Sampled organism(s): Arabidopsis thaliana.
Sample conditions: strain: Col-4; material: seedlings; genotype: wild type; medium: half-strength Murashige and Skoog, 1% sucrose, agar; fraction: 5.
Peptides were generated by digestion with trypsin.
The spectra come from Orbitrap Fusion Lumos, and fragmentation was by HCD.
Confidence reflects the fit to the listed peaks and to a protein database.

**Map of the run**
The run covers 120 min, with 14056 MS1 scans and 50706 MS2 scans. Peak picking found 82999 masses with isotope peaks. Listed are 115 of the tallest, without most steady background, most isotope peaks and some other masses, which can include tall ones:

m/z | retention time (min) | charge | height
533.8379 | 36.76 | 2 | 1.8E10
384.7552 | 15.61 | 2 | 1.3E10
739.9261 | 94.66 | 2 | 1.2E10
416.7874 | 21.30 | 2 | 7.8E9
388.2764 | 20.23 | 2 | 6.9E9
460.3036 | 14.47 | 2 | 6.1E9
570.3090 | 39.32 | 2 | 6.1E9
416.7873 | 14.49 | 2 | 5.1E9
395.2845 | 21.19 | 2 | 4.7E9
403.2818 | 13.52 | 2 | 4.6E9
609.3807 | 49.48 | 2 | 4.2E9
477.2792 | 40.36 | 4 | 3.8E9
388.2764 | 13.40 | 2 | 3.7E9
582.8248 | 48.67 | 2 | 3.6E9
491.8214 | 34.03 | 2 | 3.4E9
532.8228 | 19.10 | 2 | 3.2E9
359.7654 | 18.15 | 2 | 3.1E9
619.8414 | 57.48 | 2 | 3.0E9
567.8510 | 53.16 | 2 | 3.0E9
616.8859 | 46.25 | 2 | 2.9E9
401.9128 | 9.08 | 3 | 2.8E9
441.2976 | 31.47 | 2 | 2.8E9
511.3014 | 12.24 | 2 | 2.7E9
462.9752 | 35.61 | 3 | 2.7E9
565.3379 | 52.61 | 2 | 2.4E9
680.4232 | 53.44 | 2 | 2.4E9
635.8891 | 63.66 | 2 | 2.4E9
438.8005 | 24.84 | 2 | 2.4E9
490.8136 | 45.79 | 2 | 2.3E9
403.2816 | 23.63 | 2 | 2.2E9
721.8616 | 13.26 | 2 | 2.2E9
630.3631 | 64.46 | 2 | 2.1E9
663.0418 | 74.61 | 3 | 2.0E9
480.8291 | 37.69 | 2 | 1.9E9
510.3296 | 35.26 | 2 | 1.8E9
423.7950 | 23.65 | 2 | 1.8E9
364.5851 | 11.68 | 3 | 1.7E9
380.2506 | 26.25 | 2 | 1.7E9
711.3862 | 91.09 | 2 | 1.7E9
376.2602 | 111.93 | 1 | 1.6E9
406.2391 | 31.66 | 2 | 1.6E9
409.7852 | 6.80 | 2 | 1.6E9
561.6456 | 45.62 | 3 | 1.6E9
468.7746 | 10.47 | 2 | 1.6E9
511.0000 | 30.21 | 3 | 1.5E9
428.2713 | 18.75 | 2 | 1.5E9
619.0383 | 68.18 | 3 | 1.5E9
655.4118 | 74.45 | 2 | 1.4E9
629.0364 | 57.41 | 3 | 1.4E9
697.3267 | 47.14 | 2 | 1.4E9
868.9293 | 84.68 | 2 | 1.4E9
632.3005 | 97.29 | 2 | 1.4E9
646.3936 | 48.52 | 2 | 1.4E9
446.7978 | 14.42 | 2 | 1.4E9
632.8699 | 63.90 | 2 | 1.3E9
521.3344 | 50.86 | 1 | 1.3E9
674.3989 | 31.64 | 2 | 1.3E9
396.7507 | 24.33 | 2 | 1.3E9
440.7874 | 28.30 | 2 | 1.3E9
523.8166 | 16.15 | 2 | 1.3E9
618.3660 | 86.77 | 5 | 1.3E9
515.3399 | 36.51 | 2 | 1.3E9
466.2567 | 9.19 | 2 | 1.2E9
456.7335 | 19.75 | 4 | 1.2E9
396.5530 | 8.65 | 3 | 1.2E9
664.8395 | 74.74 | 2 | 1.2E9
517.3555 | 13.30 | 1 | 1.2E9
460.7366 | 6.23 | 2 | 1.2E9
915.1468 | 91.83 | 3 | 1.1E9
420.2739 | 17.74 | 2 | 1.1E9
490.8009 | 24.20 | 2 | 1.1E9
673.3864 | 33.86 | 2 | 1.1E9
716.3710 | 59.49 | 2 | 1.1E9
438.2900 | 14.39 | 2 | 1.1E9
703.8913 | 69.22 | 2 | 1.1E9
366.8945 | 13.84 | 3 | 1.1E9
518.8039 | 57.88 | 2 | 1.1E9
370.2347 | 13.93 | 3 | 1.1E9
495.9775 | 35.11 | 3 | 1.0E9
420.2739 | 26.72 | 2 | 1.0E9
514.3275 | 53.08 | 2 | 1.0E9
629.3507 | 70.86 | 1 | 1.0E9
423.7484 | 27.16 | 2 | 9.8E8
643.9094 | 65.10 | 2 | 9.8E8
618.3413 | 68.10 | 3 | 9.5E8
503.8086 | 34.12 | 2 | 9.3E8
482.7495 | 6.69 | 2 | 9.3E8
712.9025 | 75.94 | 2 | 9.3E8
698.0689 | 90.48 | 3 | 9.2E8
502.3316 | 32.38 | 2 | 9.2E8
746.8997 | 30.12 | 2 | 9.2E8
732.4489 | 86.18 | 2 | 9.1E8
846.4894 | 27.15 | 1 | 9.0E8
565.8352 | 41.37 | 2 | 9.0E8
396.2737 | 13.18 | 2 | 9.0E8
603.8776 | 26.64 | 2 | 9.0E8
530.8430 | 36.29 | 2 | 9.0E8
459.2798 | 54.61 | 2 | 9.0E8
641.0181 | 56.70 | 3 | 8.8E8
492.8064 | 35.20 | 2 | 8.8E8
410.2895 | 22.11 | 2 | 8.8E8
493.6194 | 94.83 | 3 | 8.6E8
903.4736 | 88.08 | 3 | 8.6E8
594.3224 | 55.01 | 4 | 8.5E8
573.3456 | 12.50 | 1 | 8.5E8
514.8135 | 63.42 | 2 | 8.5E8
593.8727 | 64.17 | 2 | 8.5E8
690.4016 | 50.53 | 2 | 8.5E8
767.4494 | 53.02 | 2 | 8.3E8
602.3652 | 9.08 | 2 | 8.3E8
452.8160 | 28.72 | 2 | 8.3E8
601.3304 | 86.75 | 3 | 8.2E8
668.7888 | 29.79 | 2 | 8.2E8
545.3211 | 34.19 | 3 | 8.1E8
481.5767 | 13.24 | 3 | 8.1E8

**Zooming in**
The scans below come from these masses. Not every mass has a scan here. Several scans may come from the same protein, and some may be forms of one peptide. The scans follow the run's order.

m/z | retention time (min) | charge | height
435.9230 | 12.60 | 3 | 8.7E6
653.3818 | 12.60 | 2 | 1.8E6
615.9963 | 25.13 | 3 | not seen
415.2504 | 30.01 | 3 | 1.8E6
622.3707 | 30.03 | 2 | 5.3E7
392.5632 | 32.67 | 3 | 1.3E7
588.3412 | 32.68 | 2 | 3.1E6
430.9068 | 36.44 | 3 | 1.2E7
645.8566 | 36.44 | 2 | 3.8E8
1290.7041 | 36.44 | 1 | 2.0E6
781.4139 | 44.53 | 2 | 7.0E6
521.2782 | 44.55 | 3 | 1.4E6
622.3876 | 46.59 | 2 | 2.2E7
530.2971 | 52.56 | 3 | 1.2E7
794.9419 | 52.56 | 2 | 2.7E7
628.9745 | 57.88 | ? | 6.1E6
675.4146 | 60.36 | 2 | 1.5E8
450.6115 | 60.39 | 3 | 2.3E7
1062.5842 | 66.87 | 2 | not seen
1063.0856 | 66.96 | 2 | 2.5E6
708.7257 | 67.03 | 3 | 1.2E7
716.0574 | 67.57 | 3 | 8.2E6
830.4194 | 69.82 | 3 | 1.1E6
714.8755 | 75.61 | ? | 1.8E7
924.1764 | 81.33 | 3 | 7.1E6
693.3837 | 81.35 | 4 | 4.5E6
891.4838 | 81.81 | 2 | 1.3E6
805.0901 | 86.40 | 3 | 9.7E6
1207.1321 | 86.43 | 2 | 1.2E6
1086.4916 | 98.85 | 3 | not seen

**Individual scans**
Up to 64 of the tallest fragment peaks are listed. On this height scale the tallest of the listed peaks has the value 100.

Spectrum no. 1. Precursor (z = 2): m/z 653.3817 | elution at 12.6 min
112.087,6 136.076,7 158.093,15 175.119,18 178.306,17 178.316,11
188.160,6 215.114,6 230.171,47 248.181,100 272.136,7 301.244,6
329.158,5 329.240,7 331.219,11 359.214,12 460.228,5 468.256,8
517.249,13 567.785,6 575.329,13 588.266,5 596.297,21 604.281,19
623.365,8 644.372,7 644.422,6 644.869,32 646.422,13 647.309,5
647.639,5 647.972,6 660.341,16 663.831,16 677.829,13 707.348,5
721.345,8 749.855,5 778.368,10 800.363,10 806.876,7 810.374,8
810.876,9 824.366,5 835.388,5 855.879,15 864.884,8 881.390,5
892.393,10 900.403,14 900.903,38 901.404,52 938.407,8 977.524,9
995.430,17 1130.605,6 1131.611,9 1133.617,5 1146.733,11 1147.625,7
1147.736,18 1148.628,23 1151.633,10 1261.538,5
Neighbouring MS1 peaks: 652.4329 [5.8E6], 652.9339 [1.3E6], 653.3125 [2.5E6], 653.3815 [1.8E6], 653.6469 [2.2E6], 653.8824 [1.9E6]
Peak assignments:
mz,ion
175.119,y1
646.422,y3
977.524,y6
329.240,b1
660.341,b4
158.093,y1-NH3
272.136,y2-NH3
301.244,a1
644.372,precursor-H2O^2
644.869,precursor-NH3^2
112.087,Imm-R-NH3
230.171,whole tag
Candidates:
  [TMT6plex]-VSEDK[TMT6plex]NR (prob. 0.85)
Protein: Uncharacterized protein At2g27730, mitochondrial (At2g27730, Q9ZUX4)

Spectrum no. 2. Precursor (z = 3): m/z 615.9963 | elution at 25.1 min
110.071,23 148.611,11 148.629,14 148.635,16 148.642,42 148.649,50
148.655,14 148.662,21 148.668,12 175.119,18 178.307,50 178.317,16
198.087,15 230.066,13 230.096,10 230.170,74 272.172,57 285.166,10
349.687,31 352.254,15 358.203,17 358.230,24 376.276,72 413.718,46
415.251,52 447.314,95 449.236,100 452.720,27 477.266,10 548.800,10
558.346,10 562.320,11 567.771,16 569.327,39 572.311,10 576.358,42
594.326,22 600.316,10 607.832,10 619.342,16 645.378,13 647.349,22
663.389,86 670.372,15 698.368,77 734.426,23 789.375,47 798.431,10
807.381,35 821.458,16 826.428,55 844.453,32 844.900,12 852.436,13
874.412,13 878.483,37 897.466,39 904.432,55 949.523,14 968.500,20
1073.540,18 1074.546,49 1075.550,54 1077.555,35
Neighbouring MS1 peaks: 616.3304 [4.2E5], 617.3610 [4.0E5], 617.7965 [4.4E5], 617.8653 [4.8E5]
Peak assignments:
mz,ion
376.276,y1
447.314,y2
576.358,y3
663.389,y4
734.426,y5
821.458,y6
878.483,y7
949.523,y8
358.230,b1
415.251,b2
569.327,b4
698.368,b5
826.428,b6
897.466,b7
968.500,b8
558.346,y3-H2O
645.378,y4-H2O
670.372,a5
798.431,a6
230.170,whole tag
Candidates:
  [TMT6plex]-QGPGEQAAGSASEAK[TMT6plex] (prob. 0.99)
Protein: Uncharacterized protein At2g27730, mitochondrial (At2g27730, Q9ZUX4)

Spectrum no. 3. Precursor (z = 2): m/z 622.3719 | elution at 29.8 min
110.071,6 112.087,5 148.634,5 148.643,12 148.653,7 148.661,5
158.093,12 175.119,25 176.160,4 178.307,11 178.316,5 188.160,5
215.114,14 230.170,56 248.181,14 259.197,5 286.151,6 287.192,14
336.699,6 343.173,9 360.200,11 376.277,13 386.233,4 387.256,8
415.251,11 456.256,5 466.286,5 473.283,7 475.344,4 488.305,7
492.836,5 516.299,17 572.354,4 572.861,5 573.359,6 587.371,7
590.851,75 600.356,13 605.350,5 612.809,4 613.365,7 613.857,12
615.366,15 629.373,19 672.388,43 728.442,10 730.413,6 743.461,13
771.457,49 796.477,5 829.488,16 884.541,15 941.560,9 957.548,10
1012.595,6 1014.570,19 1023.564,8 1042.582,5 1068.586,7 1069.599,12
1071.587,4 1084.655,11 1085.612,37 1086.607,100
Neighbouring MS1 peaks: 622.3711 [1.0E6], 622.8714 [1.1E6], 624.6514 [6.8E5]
Peak assignments:
mz,ion
175.119,y1
360.200,y4
473.283,y5
572.354,y6
629.373,y7
728.442,y8
829.488,y9
957.548,y10
287.192,b1
415.251,b2
516.299,b3
615.366,b4
672.388,b5
771.457,b6
884.541,b7
941.560,b8
1012.595,b9
158.093,y1-NH3
215.114,y2-NH3
286.151,y3-NH3
343.173,y4-NH3
456.256,y5-NH3
259.197,a1
387.256,a2
488.305,a3
587.371,a4
743.461,a6
613.365,precursor-H2O^2
613.857,precursor-NH3^2
112.087,Imm-R-NH3
230.170,whole tag
Candidates:
  [TMT6plex]-GQTVGVIGAGR (prob. 0.99)
Protein: Glycerate dehydrogenase HPR, peroxisomal (HPR, Q9C9W5)

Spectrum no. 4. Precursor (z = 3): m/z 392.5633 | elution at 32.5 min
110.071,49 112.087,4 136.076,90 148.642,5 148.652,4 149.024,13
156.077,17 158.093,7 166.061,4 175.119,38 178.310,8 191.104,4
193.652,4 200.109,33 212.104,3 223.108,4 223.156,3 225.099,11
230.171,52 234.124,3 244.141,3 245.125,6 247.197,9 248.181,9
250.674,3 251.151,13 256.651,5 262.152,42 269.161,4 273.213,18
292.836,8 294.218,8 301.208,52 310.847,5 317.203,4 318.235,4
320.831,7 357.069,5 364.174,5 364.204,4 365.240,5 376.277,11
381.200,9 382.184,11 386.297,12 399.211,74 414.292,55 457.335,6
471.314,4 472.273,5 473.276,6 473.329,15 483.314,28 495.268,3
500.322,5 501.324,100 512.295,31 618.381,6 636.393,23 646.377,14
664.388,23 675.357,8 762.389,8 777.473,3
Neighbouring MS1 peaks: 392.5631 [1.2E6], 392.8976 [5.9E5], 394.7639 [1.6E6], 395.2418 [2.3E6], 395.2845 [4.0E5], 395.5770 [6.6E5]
Peak assignments:
mz,ion
175.119,y1
262.152,y2
399.211,y3
200.109,y3^2
512.295,y4
256.651,y4^2
675.357,y5
762.389,y6
301.208,b1
414.292,b2
501.324,b3
664.388,b4
777.473,b5
158.093,y1-NH3
244.141,y2-H2O
245.125,y2-NH3
381.200,y3-H2O
382.184,y3-NH3
191.104,y3-H2O^2
495.268,y4-NH3
483.314,b3-H2O
646.377,b4-H2O
273.213,a1
386.297,a2
473.329,a3
636.393,a4
223.156,int(LH-CO)
225.099,int(HS)
251.151,int(LH)
110.071,Imm-H
112.087,Imm-R-NH3
136.076,Imm-Y
230.171,whole tag
Candidates:
  [TMT6plex]-AISYLHSR (prob. 0.99)
Protein: Probable inactive receptor kinase At3g02880 (At3g02880, Q9M8T0) (or a close relative)

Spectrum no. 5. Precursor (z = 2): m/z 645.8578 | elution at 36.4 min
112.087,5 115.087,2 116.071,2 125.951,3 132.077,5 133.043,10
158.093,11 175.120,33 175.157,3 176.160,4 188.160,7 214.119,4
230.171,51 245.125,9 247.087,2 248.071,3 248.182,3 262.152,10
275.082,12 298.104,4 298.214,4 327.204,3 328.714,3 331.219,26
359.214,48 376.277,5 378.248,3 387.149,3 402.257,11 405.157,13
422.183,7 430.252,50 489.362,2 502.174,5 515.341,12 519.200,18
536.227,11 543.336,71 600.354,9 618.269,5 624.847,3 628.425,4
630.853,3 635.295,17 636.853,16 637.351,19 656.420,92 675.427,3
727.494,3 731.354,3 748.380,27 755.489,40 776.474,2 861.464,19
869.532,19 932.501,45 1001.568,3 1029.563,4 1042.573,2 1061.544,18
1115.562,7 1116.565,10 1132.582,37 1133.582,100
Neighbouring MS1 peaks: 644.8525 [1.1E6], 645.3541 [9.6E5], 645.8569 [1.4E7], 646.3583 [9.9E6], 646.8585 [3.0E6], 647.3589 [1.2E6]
Peak assignments:
mz,ion
175.120,y1
262.152,y2
422.183,y3
536.227,y4
635.295,y5
748.380,y6
861.464,y7
932.501,y8
359.214,b1
430.252,b2
543.336,b3
656.420,b4
755.489,b5
869.532,b6
1029.563,b7
158.093,y1-NH3
245.125,y2-NH3
405.157,y3-NH3
519.200,y4-NH3
618.269,y5-NH3
731.354,y6-NH3
331.219,a1
402.257,a2
515.341,a3
628.425,a4
727.494,a5
1001.568,a7
636.853,precursor-H2O^2
637.351,precursor-NH3^2
214.119,int(VN)
247.087,int(NC[Carbamidomethyl]-CO)
248.071,int(C[Carbamidomethyl]S)
275.082,int(NC[Carbamidomethyl])
298.214,int(AIL)
327.204,int(LVN)
112.087,Imm-R-NH3
133.043,Imm-C(cam)
230.171,whole tag
Candidates:
  [TMT6plex]-EAILVNC[Carbamidomethyl]SR (prob. 0.99)
Protein: Glycerate dehydrogenase HPR, peroxisomal (HPR, Q9C9W5)

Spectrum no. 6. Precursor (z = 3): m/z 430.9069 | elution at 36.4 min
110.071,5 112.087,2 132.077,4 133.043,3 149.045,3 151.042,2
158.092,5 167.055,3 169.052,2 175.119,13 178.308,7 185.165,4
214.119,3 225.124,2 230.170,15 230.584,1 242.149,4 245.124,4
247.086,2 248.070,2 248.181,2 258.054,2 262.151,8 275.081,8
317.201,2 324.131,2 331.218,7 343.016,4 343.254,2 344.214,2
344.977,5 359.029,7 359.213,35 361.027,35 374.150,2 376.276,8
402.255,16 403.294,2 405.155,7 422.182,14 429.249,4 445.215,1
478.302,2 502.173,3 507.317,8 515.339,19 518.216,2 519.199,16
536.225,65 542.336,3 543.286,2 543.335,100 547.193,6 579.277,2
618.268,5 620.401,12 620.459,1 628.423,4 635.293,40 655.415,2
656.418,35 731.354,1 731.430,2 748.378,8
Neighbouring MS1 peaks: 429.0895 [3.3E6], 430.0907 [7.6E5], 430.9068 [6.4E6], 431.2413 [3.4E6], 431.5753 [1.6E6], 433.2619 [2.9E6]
The same neutral mass as scan 5, in a different charge state and at about the same time. Shared peaks include scan 5's b3, b4, y1, y2, y3, y4, y5 and y6.
Peak assignments:
mz,ion
175.119,y1
262.151,y2
422.182,y3
536.225,y4
635.293,y5
748.378,y6
359.213,b1
543.335,b3
656.418,b4
158.092,y1-NH3
245.124,y2-NH3
405.155,y3-NH3
518.216,y4-H2O
519.199,y4-NH3
618.268,y5-NH3
731.354,y6-NH3
331.218,a1
402.255,a2
515.339,a3
628.423,a4
214.119,int(VN)
247.086,int(NC[Carbamidomethyl]-CO)
248.070,int(C[Carbamidomethyl]S)
275.081,int(NC[Carbamidomethyl])
374.150,int(VNC[Carbamidomethyl])
112.087,Imm-R-NH3
133.043,Imm-C(cam)
230.170,whole tag
Candidates:
  [TMT6plex]-EAILVNC[Carbamidomethyl]SR (prob. 0.99)
Protein: Glycerate dehydrogenase HPR, peroxisomal (HPR, Q9C9W5)

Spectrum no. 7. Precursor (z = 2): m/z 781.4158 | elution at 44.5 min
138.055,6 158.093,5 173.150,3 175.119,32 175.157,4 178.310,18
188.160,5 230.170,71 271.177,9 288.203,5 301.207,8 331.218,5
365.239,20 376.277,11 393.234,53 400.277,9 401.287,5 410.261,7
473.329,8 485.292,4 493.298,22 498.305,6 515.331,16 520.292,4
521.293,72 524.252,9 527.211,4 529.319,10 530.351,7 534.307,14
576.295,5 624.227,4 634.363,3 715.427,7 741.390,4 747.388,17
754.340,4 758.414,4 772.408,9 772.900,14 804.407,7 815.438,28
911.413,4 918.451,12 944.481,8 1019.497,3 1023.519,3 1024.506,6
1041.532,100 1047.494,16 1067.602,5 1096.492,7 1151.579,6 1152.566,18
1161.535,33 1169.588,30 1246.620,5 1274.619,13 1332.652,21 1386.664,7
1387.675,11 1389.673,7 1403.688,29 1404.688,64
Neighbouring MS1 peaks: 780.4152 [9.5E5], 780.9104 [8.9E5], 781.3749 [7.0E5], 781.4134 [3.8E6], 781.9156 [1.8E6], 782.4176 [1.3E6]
Peak assignments:
mz,ion
175.119,y1
288.203,y2
401.287,y3
515.331,y4
758.414,y6
815.438,y7
944.481,y8
1041.532,y9
1169.588,y10
393.234,b1
521.293,b2
747.388,b4
804.407,b5
918.451,b6
1047.494,b7
1161.535,b8
1274.619,b9
158.093,y1-NH3
271.177,y2-NH3
498.305,y4-NH3
741.390,y6-NH3
1023.519,y9-H2O
1024.506,y9-NH3
1151.579,y10-H2O
1152.566,y10-NH3
576.295,y10-H2O^2
365.239,a1
493.298,a2
1019.497,a7
1246.620,a9
772.408,precursor-H2O^2
772.900,precursor-NH3^2
527.211,int(PEGNE)
230.170,whole tag
Candidates:
  [TMT6plex]-YQPEGNENIIR (prob. 0.99)
Protein: Probable inactive receptor kinase At3g02880 (At3g02880, Q9M8T0)

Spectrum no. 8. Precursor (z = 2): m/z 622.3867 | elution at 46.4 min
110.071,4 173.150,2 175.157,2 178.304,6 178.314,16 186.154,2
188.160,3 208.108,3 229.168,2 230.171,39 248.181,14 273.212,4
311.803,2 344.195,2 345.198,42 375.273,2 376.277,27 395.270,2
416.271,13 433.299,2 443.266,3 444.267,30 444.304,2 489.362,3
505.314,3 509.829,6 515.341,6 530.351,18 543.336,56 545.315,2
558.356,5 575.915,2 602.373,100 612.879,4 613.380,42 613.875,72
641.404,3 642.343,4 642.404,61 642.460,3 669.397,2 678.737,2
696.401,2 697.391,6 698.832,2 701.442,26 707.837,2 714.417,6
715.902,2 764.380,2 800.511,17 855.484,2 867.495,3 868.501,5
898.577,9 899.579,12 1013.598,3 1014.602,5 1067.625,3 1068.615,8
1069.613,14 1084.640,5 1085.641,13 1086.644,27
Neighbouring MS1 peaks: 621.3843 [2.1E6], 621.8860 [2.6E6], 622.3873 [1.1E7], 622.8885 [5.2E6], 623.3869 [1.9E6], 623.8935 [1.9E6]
Peak assignments:
mz,ion
376.277,y1
505.314,y2
602.373,y3
701.442,y4
800.511,y5
899.579,y6
345.198,b1
444.267,b2
543.336,b3
642.404,b4
868.501,b6
416.271,a2
515.341,a3
613.380,precursor-H2O^2
613.875,precursor-NH3^2
230.171,whole tag
Candidates:
  [TMT6plex]-DVVVPEK[TMT6plex] (prob. 0.99)
Protein: Probable inactive receptor kinase At3g02880 (At3g02880, Q9M8T0) (or a close relative)

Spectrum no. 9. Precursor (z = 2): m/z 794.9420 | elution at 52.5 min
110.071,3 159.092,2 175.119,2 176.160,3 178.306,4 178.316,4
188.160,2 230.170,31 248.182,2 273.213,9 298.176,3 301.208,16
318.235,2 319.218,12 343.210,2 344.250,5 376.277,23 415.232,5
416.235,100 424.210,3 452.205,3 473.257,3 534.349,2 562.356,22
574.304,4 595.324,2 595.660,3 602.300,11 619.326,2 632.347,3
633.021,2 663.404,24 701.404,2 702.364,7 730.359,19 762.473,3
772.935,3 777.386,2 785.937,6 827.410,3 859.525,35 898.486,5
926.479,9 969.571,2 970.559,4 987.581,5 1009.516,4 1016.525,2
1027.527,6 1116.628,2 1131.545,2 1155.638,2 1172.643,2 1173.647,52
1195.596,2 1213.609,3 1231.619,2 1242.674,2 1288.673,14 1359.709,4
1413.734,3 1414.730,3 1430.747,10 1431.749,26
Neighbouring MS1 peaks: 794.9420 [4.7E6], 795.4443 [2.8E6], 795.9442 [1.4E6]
Peak assignments:
mz,ion
376.277,y1
562.356,y2
663.404,y3
762.473,y4
859.525,y5
987.581,y6
1116.628,y7
1173.647,y8
1288.673,y9
301.208,b1
416.235,b2
473.257,b3
602.300,b4
730.359,b5
827.410,b6
926.479,b7
1027.527,b8
1213.609,b9
969.571,y6-H2O
970.559,y6-NH3
1155.638,y8-H2O
1009.516,b8-H2O
1195.596,b9-H2O
273.213,a1
574.304,a4
702.364,a5
898.486,a7
785.937,precursor-H2O^2
298.176,int(PVT)
159.092,Imm-W
230.170,whole tag
Candidates:
  [TMT6plex]-AN[Deamidated]GEQPVTWK[TMT6plex] (prob. 0.99)
Protein: Glycerate dehydrogenase HPR, peroxisomal (HPR, Q9C9W5)

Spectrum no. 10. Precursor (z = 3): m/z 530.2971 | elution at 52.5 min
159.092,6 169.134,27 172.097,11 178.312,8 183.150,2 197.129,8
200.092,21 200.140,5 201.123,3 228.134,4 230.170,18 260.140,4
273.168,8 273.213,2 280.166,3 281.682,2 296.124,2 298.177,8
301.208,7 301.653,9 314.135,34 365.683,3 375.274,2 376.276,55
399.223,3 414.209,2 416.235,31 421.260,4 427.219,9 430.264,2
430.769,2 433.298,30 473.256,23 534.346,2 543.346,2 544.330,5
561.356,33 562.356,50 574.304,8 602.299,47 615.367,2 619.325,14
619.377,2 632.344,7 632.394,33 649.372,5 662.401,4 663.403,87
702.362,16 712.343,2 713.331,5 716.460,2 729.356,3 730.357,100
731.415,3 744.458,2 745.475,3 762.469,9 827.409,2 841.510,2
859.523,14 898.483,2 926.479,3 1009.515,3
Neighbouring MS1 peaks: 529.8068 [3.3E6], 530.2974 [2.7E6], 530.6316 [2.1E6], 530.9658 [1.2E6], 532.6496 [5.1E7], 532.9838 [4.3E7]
The same neutral mass as scan 9, at another charge and at about the same time. The peaks in common include scan 9's b5, b6, b7, y1, y2, y3, y4 and y5.
Peak assignments:
mz,ion
376.276,y1
562.356,y2
281.682,y2^2
663.403,y3
762.469,y4
859.523,y5
430.264,y5^2
301.208,b1
416.235,b2
473.256,b3
602.299,b4
730.357,b5
827.409,b6
926.479,b7
273.168,y2-NH3^2
744.458,y4-H2O
841.510,y5-H2O
421.260,y5-H2O^2
712.343,b5-H2O
713.331,b5-NH3
1009.515,b8-H2O
273.213,a1
574.304,a4
702.362,a5
898.483,a7
169.134,int(PV-CO)
197.129,int(PV)
201.123,int(VT)
280.166,int(PVT-H2O)
298.177,int(PVT)
159.092,Imm-W
230.170,whole tag
430.769,y5^2 M+1
Candidates:
  [TMT6plex]-AN[Deamidated]GEQPVTWK[TMT6plex] (prob. 0.99)
Protein: Glycerate dehydrogenase HPR, peroxisomal (HPR, Q9C9W5)

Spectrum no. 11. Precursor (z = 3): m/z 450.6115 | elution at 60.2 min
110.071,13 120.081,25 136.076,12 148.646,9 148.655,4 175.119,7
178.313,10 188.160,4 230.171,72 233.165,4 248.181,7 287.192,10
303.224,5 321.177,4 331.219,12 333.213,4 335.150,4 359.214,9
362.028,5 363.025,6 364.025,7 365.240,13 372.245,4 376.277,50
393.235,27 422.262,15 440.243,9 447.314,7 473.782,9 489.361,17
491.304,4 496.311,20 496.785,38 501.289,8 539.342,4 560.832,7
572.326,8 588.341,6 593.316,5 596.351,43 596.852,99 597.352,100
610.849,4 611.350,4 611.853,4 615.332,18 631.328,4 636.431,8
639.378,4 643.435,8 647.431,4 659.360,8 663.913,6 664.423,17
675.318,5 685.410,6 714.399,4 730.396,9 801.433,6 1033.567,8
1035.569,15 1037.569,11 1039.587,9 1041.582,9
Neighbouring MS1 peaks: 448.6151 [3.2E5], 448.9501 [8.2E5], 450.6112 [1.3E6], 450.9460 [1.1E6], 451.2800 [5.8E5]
Peak assignments:
mz,ion
376.277,y1
489.361,y2
636.431,y3
372.245,b2
501.289,b3
615.332,b4
714.399,b5
120.081,Imm-F
230.171,whole tag
Candidates:
  [TMT6plex]-AAENVFIK[TMT6plex] (prob. 0.99)
Protein: Uncharacterized protein At2g27730, mitochondrial (At2g27730, Q9ZUX4)

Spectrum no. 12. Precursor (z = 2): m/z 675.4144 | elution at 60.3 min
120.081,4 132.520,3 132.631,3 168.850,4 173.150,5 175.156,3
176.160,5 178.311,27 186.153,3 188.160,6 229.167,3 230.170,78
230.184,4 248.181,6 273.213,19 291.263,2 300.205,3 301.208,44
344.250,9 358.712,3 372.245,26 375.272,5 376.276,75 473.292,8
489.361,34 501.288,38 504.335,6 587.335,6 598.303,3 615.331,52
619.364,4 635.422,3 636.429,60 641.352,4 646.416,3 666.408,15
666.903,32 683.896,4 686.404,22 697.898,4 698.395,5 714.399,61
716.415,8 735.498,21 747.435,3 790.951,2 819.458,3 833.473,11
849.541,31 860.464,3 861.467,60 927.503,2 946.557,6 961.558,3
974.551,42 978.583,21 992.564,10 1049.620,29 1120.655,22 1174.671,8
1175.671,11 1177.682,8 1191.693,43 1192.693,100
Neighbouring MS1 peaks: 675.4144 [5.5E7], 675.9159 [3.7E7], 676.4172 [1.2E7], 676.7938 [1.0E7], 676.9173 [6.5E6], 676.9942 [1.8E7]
The same neutral mass as scan 11, in a different charge state and at about the same time. Shared peaks include that scan's b2, b3, b4, b5, y1, y2 and y3.
Peak assignments:
mz,ion
376.276,y1
489.361,y2
636.429,y3
735.498,y4
849.541,y5
978.583,y6
1049.620,y7
301.208,b1
372.245,b2
501.288,b3
615.331,b4
714.399,b5
861.467,b6
974.551,b7
961.558,y6-NH3
598.303,b4-NH3
273.213,a1
344.250,a2
473.292,a3
587.335,a4
686.404,a5
833.473,a6
946.557,a7
666.408,precursor-H2O^2
666.903,precursor-NH3^2
120.081,Imm-F
230.170,whole tag
Candidates:
  [TMT6plex]-AAENVFIK[TMT6plex] (prob. 0.99)
Protein: Uncharacterized protein At2g27730, mitochondrial (At2g27730, Q9ZUX4)

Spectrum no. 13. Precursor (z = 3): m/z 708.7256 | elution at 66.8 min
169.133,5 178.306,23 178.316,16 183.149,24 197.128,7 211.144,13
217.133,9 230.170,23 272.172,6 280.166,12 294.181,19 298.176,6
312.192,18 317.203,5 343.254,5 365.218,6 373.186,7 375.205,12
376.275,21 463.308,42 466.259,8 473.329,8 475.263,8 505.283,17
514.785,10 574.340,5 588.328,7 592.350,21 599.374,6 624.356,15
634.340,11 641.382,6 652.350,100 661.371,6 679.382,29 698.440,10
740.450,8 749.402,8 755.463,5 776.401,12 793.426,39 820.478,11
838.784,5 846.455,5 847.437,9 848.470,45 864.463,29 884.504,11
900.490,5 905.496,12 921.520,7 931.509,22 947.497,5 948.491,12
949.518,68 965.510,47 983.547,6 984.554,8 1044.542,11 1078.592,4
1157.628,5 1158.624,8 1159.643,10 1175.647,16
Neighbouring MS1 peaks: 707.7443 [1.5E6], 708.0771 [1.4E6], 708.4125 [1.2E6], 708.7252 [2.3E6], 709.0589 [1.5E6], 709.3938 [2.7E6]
Peak assignments:
mz,ion
376.275,y1
463.308,y2
592.350,y3
679.382,y4
793.426,y5
864.463,y6
965.510,y7
1078.592,y8
1175.647,y9
588.328,y9^2
317.203,b1
505.283,b3
652.350,b4
749.402,b5
848.470,b6
949.518,b7
574.340,y3-H2O
661.371,y4-H2O
776.401,y5-NH3
846.455,y6-H2O
847.437,y6-NH3
947.497,y7-H2O
948.491,y7-NH3
1157.628,y9-H2O
1158.624,y9-NH3
634.340,b4-H2O
931.509,b7-H2O
624.356,a4
820.478,a6
921.520,a7
169.133,int(PV-CO)
183.149,int(PI-CO)
197.128,int(PV)
211.144,int(PI)
280.166,int(PVT-H2O)
294.181,int(TPI-H2O)
298.176,int(PVT)
312.192,int(TPI)
230.170,whole tag
Candidates:
  [TMT6plex]-STSFPVTPITANSESK[TMT6plex] (prob. 0.99)
Protein: Electron transfer flavoprotein subunit alpha, mitochondrial (ETFA, Q9C6I6)

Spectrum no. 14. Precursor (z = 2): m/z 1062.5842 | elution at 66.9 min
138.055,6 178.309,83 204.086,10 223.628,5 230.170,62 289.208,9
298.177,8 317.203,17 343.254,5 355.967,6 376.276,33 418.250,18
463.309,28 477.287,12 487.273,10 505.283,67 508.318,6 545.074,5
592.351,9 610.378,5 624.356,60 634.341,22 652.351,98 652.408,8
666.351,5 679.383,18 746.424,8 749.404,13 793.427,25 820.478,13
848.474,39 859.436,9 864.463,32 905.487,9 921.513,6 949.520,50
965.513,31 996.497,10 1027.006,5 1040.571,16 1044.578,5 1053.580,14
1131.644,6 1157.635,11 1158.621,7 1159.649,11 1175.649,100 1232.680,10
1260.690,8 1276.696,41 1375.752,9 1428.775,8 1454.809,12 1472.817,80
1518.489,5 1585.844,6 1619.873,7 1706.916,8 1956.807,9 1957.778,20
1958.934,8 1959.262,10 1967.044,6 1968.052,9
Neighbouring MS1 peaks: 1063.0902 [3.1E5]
The same neutral mass as scan 13, in a different charge state and at about the same time. Shared peaks include that scan's y1, y2, y3, y4, y5, y6, y7 and y9.
Peak assignments:
mz,ion
376.276,y1
463.309,y2
592.351,y3
679.383,y4
793.427,y5
864.463,y6
965.513,y7
1175.649,y9
1276.696,y10
1472.817,y12
1619.873,y13
1706.916,y14
317.203,b1
418.250,b2
505.283,b3
652.351,b4
749.404,b5
848.474,b6
949.520,b7
1159.649,b9
1157.635,y9-H2O
1158.621,y9-NH3
1454.809,y12-H2O
487.273,b3-H2O
634.341,b4-H2O
289.208,a1
477.287,a3
624.356,a4
820.478,a6
1053.580,precursor-H2O^2
298.177,int(PVT)
230.170,whole tag
Candidates:
  [TMT6plex]-STSFPVTPITANSESK[TMT6plex] (prob. 0.99)
Protein: Electron transfer flavoprotein subunit alpha, mitochondrial (ETFA, Q9C6I6)

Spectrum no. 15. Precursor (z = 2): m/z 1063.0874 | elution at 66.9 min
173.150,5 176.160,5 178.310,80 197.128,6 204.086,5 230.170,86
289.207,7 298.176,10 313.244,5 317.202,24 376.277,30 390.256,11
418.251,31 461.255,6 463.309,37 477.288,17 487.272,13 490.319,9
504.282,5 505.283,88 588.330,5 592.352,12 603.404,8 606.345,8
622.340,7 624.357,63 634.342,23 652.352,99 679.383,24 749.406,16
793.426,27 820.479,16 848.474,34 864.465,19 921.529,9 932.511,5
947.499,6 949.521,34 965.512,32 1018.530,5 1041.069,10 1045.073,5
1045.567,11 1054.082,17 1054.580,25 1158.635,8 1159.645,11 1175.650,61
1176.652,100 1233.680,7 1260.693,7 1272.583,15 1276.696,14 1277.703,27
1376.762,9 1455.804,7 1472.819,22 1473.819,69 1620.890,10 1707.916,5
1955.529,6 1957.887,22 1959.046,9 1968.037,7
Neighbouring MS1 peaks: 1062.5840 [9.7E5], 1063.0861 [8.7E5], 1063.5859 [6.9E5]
Peak assignments:
mz,ion
376.277,y1
463.309,y2
592.352,y3
679.383,y4
793.426,y5
864.465,y6
965.512,y7
1175.650,y9
588.330,y9^2
1276.696,y10
1472.819,y12
317.202,b1
418.251,b2
505.283,b3
652.352,b4
749.406,b5
848.474,b6
949.521,b7
947.499,y7-H2O
1455.804,y12-NH3
487.272,b3-H2O
634.342,b4-H2O
289.207,a1
390.256,a2
477.288,a3
624.357,a4
820.479,a6
921.529,a7
1054.082,precursor-NH3^2
197.128,int(PV)
298.176,int(PVT)
230.170,whole tag
1054.580,precursor-NH3^2 M+1
1176.652,y9 M+1
1277.703,y10 M+1
1473.819,y12 M+1
Candidates:
  [TMT6plex]-STSFPVTPITANSESK[TMT6plex] isolated at M+1 (prob. 0.99)
Protein: Electron transfer flavoprotein subunit alpha, mitochondrial (ETFA, Q9C6I6)

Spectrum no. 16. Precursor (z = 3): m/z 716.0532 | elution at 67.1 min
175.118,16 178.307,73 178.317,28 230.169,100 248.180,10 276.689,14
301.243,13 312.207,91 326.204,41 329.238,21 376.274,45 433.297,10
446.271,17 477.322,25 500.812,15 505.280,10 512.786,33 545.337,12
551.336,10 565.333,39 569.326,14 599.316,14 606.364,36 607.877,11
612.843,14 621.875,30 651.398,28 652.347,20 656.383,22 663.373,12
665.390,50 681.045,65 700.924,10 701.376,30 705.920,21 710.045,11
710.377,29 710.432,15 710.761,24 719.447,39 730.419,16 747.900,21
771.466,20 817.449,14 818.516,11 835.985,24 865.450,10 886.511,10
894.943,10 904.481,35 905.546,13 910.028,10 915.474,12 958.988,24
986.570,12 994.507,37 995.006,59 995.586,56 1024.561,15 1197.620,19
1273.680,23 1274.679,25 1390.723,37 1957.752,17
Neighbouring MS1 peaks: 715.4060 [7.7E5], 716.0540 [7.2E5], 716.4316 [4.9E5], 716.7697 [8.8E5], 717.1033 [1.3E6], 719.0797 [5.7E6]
Peak assignments:
mz,ion
376.274,y1
1197.620,y9
599.316,y9^2
747.900,y12^2
915.474,y15^2
505.280,b3
652.347,b4
710.045,precursor-H2O^3
710.377,precursor-NH3^3
230.169,whole tag
Candidates:
  [TMT6plex]-STSFPVTPITANSESK[TMT6plex], carrying a sodium ion in place of a proton (+21.982 Da) at an undetermined site (prob. 0.30)
  [TMT6plex]-SEVRLHTMNQDETK[TMT6plex] (prob. 0.05)
The fragments do not clearly separate these candidates.
Protein: Electron transfer flavoprotein subunit alpha, mitochondrial (ETFA, Q9C6I6), if the peptide is right

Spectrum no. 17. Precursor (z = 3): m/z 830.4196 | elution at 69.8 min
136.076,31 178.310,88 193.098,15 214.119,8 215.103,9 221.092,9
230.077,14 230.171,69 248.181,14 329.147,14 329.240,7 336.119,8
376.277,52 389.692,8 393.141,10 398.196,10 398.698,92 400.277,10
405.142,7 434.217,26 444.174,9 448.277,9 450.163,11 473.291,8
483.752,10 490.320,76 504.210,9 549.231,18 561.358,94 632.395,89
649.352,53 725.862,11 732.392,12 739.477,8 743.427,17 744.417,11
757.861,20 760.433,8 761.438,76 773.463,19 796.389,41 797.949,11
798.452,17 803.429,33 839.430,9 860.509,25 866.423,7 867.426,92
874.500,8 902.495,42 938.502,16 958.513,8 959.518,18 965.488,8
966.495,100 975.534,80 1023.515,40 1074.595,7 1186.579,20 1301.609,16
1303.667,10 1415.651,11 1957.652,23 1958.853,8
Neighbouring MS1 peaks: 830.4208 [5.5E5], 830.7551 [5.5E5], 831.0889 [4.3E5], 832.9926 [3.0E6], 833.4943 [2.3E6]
Peak assignments:
mz,ion
376.277,y1
490.320,y2
561.358,y3
632.395,y4
761.438,y5
860.509,y6
975.534,y7
1074.595,y8
1303.667,y10
448.277,b2
649.352,b4
796.389,b5
867.426,b6
966.495,b7
1023.515,b8
1186.579,b9
1301.609,b10
1415.651,b11
473.291,y2-NH3
743.427,y5-H2O
744.417,y5-NH3
958.513,y7-NH3
732.392,b5-CH4SO
803.429,b6-CH4SO
902.495,b7-CH4SO
959.518,b8-CH4SO
839.430,a6
938.502,a7
193.098,int(GY-CO)
214.119,int(NV)
215.103,int(VD)
221.092,int(GY)
230.077,int(N[Deamidated]N)
329.147,int(N[Deamidated]NV)
336.119,int(GYN[Deamidated])
393.141,int(YN[Deamidated]N)
444.174,int(N[Deamidated]NVD)
450.163,int(GYN[Deamidated]N)
136.076,Imm-Y
230.171,whole tag
Candidates:
  [TMT6plex]-AFSNM[Oxidation]AVGYN[Deamidated]NVDVEAANK[TMT6plex] (prob. 0.95)
Protein: Glycerate dehydrogenase HPR, peroxisomal (HPR, Q9C9W5)

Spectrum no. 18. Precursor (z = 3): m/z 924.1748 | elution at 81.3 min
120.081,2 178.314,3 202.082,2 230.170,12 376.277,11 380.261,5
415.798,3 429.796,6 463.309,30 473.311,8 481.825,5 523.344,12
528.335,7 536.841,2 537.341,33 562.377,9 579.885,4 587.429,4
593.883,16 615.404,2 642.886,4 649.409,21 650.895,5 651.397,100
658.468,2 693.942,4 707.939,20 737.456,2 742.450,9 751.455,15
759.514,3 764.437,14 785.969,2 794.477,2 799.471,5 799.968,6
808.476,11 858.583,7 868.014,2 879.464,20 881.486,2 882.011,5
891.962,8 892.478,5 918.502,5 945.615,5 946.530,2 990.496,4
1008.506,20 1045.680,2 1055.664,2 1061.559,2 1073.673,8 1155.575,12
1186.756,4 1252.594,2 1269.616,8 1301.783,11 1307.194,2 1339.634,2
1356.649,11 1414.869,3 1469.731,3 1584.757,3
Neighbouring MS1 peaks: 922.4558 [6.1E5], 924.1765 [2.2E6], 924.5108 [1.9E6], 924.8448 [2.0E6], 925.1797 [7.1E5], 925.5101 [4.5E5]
Peak assignments:
mz,ion
376.277,y1
463.309,y2
562.377,y3
649.409,y4
764.437,y5
879.464,y6
1008.506,y7
1155.575,y8
1269.616,y9
1356.649,y10
1469.731,y11
1584.757,y12
587.429,b1
658.468,b2
759.514,b3
380.261,b3^2
858.583,b4
429.796,b4^2
945.615,b5
473.311,b5^2
1073.673,b6
537.341,b6^2
1186.756,b7
593.883,b7^2
1301.783,b8
651.397,b8^2
1414.869,b9
707.939,b9^2
751.455,b10^2
808.476,b11^2
882.011,b12^2
946.530,b13^2
1061.559,b15^2
990.496,y7-H2O
1252.594,y9-NH3
1339.634,y10-NH3
1055.664,b6-H2O
528.335,b6-H2O^2
642.886,b8-NH3^2
742.450,b10-H2O^2
799.471,b11-H2O^2
799.968,b11-NH3^2
1045.680,a6
918.502,precursor-NH3^3
202.082,int(SN)
120.081,Imm-F
230.170,whole tag
Candidates:
  [TMT6plex]-K[TMT6plex]ATVSQIDLSNFEDDSVSK[TMT6plex] (prob. 0.99)
Protein: Electron transfer flavoprotein subunit alpha, mitochondrial (ETFA, Q9C6I6)

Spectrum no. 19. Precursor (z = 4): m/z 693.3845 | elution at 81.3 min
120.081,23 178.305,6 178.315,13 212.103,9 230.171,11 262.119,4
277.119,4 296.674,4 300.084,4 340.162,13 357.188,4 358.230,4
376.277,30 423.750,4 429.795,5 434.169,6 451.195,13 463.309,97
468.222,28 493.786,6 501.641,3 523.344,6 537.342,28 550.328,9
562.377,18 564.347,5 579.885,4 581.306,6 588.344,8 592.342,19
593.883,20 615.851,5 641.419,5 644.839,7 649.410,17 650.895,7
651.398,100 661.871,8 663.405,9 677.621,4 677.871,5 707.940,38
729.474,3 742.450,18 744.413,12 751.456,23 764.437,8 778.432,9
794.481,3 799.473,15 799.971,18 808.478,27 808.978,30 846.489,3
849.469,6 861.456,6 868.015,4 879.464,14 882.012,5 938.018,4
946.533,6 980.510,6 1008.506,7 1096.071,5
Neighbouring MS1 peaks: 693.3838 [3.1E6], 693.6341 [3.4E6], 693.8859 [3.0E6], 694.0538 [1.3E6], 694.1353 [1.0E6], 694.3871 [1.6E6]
The same neutral mass as scan 18, at another charge and at about the same time. Recurring here: scan 18's b13^2, y1, y2, y3, y4, y5, y6 and y7.
Peak assignments:
mz,ion
376.277,y1
463.309,y2
562.377,y3
649.410,y4
764.437,y5
879.464,y6
1008.506,y7
429.795,b4^2
537.342,b6^2
593.883,b7^2
651.398,b8^2
707.940,b9^2
751.456,b10^2
808.478,b11^2
882.012,b12^2
946.533,b13^2
861.456,y6-H2O
742.450,b10-H2O^2
799.473,b11-H2O^2
799.971,b11-NH3^2
938.018,b13-NH3^2
1096.071,b16-H2O^2
262.119,int(NF)
277.119,int(FE)
120.081,Imm-F
230.171,whole tag
808.978,b11^2 M+1
Candidates:
  [TMT6plex]-K[TMT6plex]ATVSQIDLSNFEDDSVSK[TMT6plex] (prob. 0.99)
Protein: Electron transfer flavoprotein subunit alpha, mitochondrial (ETFA, Q9C6I6)
Likely interfering peptide: [TMT6plex]-GAPHPPSLLMADTWK[TMT6plex] (3+, m/z 693.72): b2 358.230, b4 592.342, y3 663.405, y4 778.432, y5 849.469, y6 980.510

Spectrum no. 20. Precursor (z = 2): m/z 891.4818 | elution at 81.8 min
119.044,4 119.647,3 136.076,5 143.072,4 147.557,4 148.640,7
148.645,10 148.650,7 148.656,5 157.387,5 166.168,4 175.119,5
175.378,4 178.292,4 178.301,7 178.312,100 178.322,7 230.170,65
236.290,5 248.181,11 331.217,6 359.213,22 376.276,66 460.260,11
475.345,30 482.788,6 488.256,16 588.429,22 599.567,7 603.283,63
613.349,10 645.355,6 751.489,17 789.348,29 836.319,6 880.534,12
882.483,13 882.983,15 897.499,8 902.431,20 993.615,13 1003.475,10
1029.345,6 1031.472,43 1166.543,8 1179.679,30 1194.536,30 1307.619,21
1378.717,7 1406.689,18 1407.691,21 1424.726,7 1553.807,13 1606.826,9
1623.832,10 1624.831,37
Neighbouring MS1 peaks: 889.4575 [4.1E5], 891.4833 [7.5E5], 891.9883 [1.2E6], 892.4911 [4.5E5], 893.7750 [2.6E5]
Peak assignments:
mz,ion
376.276,y1
475.345,y2
588.429,y3
751.489,y4
880.534,y5
993.615,y6
1179.679,y8
359.213,b1
488.256,b2
603.283,b3
789.348,b5
902.431,b6
1031.472,b7
1194.536,b8
1307.619,b9
1406.689,b10
331.217,a1
460.260,a2
1003.475,a7
1166.543,a8
882.483,precursor-H2O^2
136.076,Imm-Y
230.170,whole tag
882.983,precursor-H2O^2 M+1
1407.691,b10 M+1
Candidates:
  [TMT6plex]-EEDGELEYLVK[TMT6plex] (prob. 0.99)
Protein: CHD3-type chromatin-remodeling factor PICKLE (PKL, Q9S775)

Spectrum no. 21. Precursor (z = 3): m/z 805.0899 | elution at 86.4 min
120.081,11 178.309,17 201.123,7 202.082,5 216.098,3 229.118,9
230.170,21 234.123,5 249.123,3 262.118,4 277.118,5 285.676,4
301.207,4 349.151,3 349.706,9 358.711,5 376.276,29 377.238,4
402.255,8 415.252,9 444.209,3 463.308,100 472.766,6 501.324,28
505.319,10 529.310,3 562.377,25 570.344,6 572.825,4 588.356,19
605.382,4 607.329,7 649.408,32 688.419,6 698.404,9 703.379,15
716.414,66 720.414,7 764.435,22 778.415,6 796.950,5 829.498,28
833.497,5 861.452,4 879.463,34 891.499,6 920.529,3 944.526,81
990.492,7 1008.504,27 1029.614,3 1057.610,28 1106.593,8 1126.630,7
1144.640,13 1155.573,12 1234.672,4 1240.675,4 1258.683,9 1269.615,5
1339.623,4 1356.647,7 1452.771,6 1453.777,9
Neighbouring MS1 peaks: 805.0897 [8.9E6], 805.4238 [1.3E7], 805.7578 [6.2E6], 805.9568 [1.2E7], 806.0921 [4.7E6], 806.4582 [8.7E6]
Relative to scan 18, this peptide measures about 357.25 Da lighter. Recurring here: scan 18's y3, y4, y5, y6, y7, y8, y9 and y10. Shifted by that mass: that scan's b2 to 301.207 (b1 here), b3 to 402.255 (b2 here), b4 to 501.324 (b3 here), b5 to 588.356 (b4 here), b6 to 716.414 (b5 here).
Peak assignments:
mz,ion
376.276,y1
463.308,y2
562.377,y3
649.408,y4
764.435,y5
879.463,y6
1008.504,y7
1155.573,y8
1269.615,y9
1356.647,y10
301.207,b1
402.255,b2
501.324,b3
588.356,b4
716.414,b5
829.498,b6
944.526,b7
1057.610,b8
1144.640,b9
1258.683,b10
861.452,y6-H2O
990.492,y7-H2O
1339.623,y10-NH3
570.344,b4-H2O
698.404,b5-H2O
1126.630,b9-H2O
1240.675,b10-H2O
688.419,a5
1029.614,a8
201.123,int(TV)
202.082,int(SN)
216.098,int(SQ)
229.118,int(ID)
234.123,int(NF-CO)
249.123,int(FE-CO)
262.118,int(NF)
277.118,int(FE)
349.151,int(SNF)
444.209,int(SQID)
120.081,Imm-F
230.170,whole tag
Candidates:
  [TMT6plex]-ATVSQIDLSNFEDDSVSK[TMT6plex] (prob. 0.99)
Protein: Electron transfer flavoprotein subunit alpha, mitochondrial (ETFA, Q9C6I6)
Likely interfering peptide: [TMT6plex]-FTELLSADEK[TMT6plex] (2+, m/z 805.96): y2 505.319, b3 607.329, b4 720.414, y5 778.415, b5 833.497, y6 891.499, b6 920.529, b8 1106.593, y9 1234.672

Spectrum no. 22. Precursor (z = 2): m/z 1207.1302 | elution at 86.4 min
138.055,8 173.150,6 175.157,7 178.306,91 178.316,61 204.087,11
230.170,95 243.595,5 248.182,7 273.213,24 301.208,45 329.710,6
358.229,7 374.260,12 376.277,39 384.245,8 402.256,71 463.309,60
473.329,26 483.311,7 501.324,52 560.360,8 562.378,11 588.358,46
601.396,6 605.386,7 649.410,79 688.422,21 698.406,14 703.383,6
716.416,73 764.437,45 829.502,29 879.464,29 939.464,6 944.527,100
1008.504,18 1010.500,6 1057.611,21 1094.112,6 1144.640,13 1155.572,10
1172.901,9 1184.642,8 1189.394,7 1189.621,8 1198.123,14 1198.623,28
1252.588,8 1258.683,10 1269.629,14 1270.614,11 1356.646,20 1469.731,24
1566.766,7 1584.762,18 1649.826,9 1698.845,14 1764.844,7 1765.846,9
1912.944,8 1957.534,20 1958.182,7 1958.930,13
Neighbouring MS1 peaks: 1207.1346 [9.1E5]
Same neutral mass as scan 21, in a different charge state and at about the same time. Recurring here: scan 21's y3, y4, y5, y6, y7, y8, y9 and y10.
Peak assignments:
mz,ion
376.277,y1
463.309,y2
562.378,y3
649.410,y4
764.437,y5
879.464,y6
1008.504,y7
1155.572,y8
1269.629,y9
1356.646,y10
1469.731,y11
1584.762,y12
1912.944,y15
301.208,b1
402.256,b2
501.324,b3
588.358,b4
716.416,b5
829.502,b6
944.527,b7
1057.611,b8
1144.640,b9
1258.683,b10
1649.826,b13
1764.844,b14
1252.588,y9-NH3
384.245,b2-H2O
483.311,b3-H2O
698.406,b5-H2O
273.213,a1
374.260,a2
473.329,a3
560.360,a4
688.422,a5
1198.123,precursor-H2O^2
1198.623,precursor-NH3^2
230.170,whole tag
1765.846,b14 M+1
Candidates:
  [TMT6plex]-ATVSQIDLSNFEDDSVSK[TMT6plex] (prob. 0.99)
Protein: Electron transfer flavoprotein subunit alpha, mitochondrial (ETFA, Q9C6I6)

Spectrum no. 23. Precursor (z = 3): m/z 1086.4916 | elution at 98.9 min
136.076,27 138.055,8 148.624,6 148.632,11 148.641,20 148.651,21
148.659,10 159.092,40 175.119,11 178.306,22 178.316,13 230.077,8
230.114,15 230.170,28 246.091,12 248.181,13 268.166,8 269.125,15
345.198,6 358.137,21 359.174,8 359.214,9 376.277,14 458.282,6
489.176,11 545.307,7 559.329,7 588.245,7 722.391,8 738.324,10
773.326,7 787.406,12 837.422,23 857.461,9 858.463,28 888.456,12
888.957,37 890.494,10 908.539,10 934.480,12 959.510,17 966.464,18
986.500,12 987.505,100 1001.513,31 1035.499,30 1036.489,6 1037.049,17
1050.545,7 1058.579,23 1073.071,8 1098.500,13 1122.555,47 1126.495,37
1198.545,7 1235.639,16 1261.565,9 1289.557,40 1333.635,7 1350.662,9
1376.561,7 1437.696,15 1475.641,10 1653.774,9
Peak assignments:
mz,ion
175.119,y1
545.307,y4
787.406,y6
934.480,y7
1122.555,y9
1235.639,y10
1350.662,y11
1437.696,y12
1653.774,y14
359.214,b1
559.329,b3
722.391,b4
837.422,b5
966.464,b6
1126.495,b7
1289.557,b8
1475.641,b9
1333.635,y11-NH3
1098.500,a7
1261.565,a8
136.076,Imm-Y
159.092,Imm-W
230.170,whole tag
Candidates:
  [TMT6plex]-ELSYDEC[Carbamidomethyl]YWESESDISTFQNEIQR (prob. 0.99)
Protein: CHD3-type chromatin-remodeling factor PICKLE (PKL, Q9S775)

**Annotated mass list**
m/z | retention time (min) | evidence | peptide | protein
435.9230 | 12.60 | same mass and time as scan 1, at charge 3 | [TMT6plex]-VSEDK[TMT6plex]NR | At2g27730
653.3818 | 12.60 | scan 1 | [TMT6plex]-VSEDK[TMT6plex]NR | At2g27730
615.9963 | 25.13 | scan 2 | [TMT6plex]-QGPGEQAAGSASEAK[TMT6plex] | At2g27730
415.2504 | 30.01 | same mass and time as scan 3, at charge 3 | [TMT6plex]-GQTVGVIGAGR | HPR
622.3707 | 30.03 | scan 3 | [TMT6plex]-GQTVGVIGAGR | HPR
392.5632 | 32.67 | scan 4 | [TMT6plex]-AISYLHSR | At3g02880 (or a close relative)
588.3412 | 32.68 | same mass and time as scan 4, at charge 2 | [TMT6plex]-AISYLHSR | At3g02880 (or a close relative)
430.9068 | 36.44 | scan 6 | [TMT6plex]-EAILVNC[Carbamidomethyl]SR | HPR
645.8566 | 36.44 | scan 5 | [TMT6plex]-EAILVNC[Carbamidomethyl]SR | HPR
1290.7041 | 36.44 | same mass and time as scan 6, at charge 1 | [TMT6plex]-EAILVNC[Carbamidomethyl]SR | HPR
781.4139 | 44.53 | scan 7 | [TMT6plex]-YQPEGNENIIR | At3g02880
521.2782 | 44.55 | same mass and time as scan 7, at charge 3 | [TMT6plex]-YQPEGNENIIR | At3g02880
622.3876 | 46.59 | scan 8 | [TMT6plex]-DVVVPEK[TMT6plex] | At3g02880 (or a close relative)
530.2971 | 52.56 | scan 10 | [TMT6plex]-AN[Deamidated]GEQPVTWK[TMT6plex] | HPR
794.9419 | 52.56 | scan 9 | [TMT6plex]-AN[Deamidated]GEQPVTWK[TMT6plex] | HPR
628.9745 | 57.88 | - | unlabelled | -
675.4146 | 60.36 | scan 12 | [TMT6plex]-AAENVFIK[TMT6plex] | At2g27730
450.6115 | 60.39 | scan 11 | [TMT6plex]-AAENVFIK[TMT6plex] | At2g27730
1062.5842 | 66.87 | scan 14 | [TMT6plex]-STSFPVTPITANSESK[TMT6plex] | ETFA
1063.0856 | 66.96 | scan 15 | [TMT6plex]-STSFPVTPITANSESK[TMT6plex] isolated at M+1 | ETFA
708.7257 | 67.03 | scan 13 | [TMT6plex]-STSFPVTPITANSESK[TMT6plex] | ETFA
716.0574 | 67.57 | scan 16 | [TMT6plex]-STSFPVTPITANSESK[TMT6plex] plus a sodium ion in place of a proton (+21.982 Da), site not determined (only a guess) | ETFA, if the peptide is right
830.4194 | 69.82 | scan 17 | [TMT6plex]-AFSNM[Oxidation]AVGYN[Deamidated]NVDVEAANK[TMT6plex] | HPR
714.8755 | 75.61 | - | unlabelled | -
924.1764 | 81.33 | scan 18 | [TMT6plex]-K[TMT6plex]ATVSQIDLSNFEDDSVSK[TMT6plex] | ETFA
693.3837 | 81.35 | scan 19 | [TMT6plex]-K[TMT6plex]ATVSQIDLSNFEDDSVSK[TMT6plex] | ETFA
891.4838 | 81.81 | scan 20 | [TMT6plex]-EEDGELEYLVK[TMT6plex] | PKL
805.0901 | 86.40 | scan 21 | [TMT6plex]-ATVSQIDLSNFEDDSVSK[TMT6plex] | ETFA
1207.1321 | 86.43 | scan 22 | [TMT6plex]-ATVSQIDLSNFEDDSVSK[TMT6plex] | ETFA
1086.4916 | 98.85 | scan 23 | [TMT6plex]-ELSYDEC[Carbamidomethyl]YWESESDISTFQNEIQR | PKL

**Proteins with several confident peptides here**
- Scans 1, 2, 11 and 12: 3 peptides of Uncharacterized protein At2g27730, mitochondrial (At2g27730, Q9ZUX4). These scans cover residues 26-33, 46-60 and 76-82 of its 113 residues.
- Scans 3, 5, 6, 9, 10 and 17: 4 peptides of Glycerate dehydrogenase HPR, peroxisomal (HPR, Q9C9W5). These scans cover residues 89-107, 165-175, 216-225 and 265-273 of its 386 residues.
- Scans 4, 7 and 8: 3 peptides of Probable inactive receptor kinase At3g02880 (At3g02880, Q9M8T0). These scans cover residues 377-383, 455-462 and 576-586 of its 627 residues. 2 of the peptides could also come from a close relative.
- Scans 13, 14, 15, 18, 19, 21 and 22: 3 peptides of Electron transfer flavoprotein subunit alpha, mitochondrial (ETFA, Q9C6I6). These scans cover residues 191-225 of its 363 residues. Scan 16 may belong here too.
- Scans 20 and 23: 2 peptides of CHD3-type chromatin-remodeling factor PICKLE (PKL, Q9S775). These scans cover residues 200-210 and 213-236 of its 1384 residues.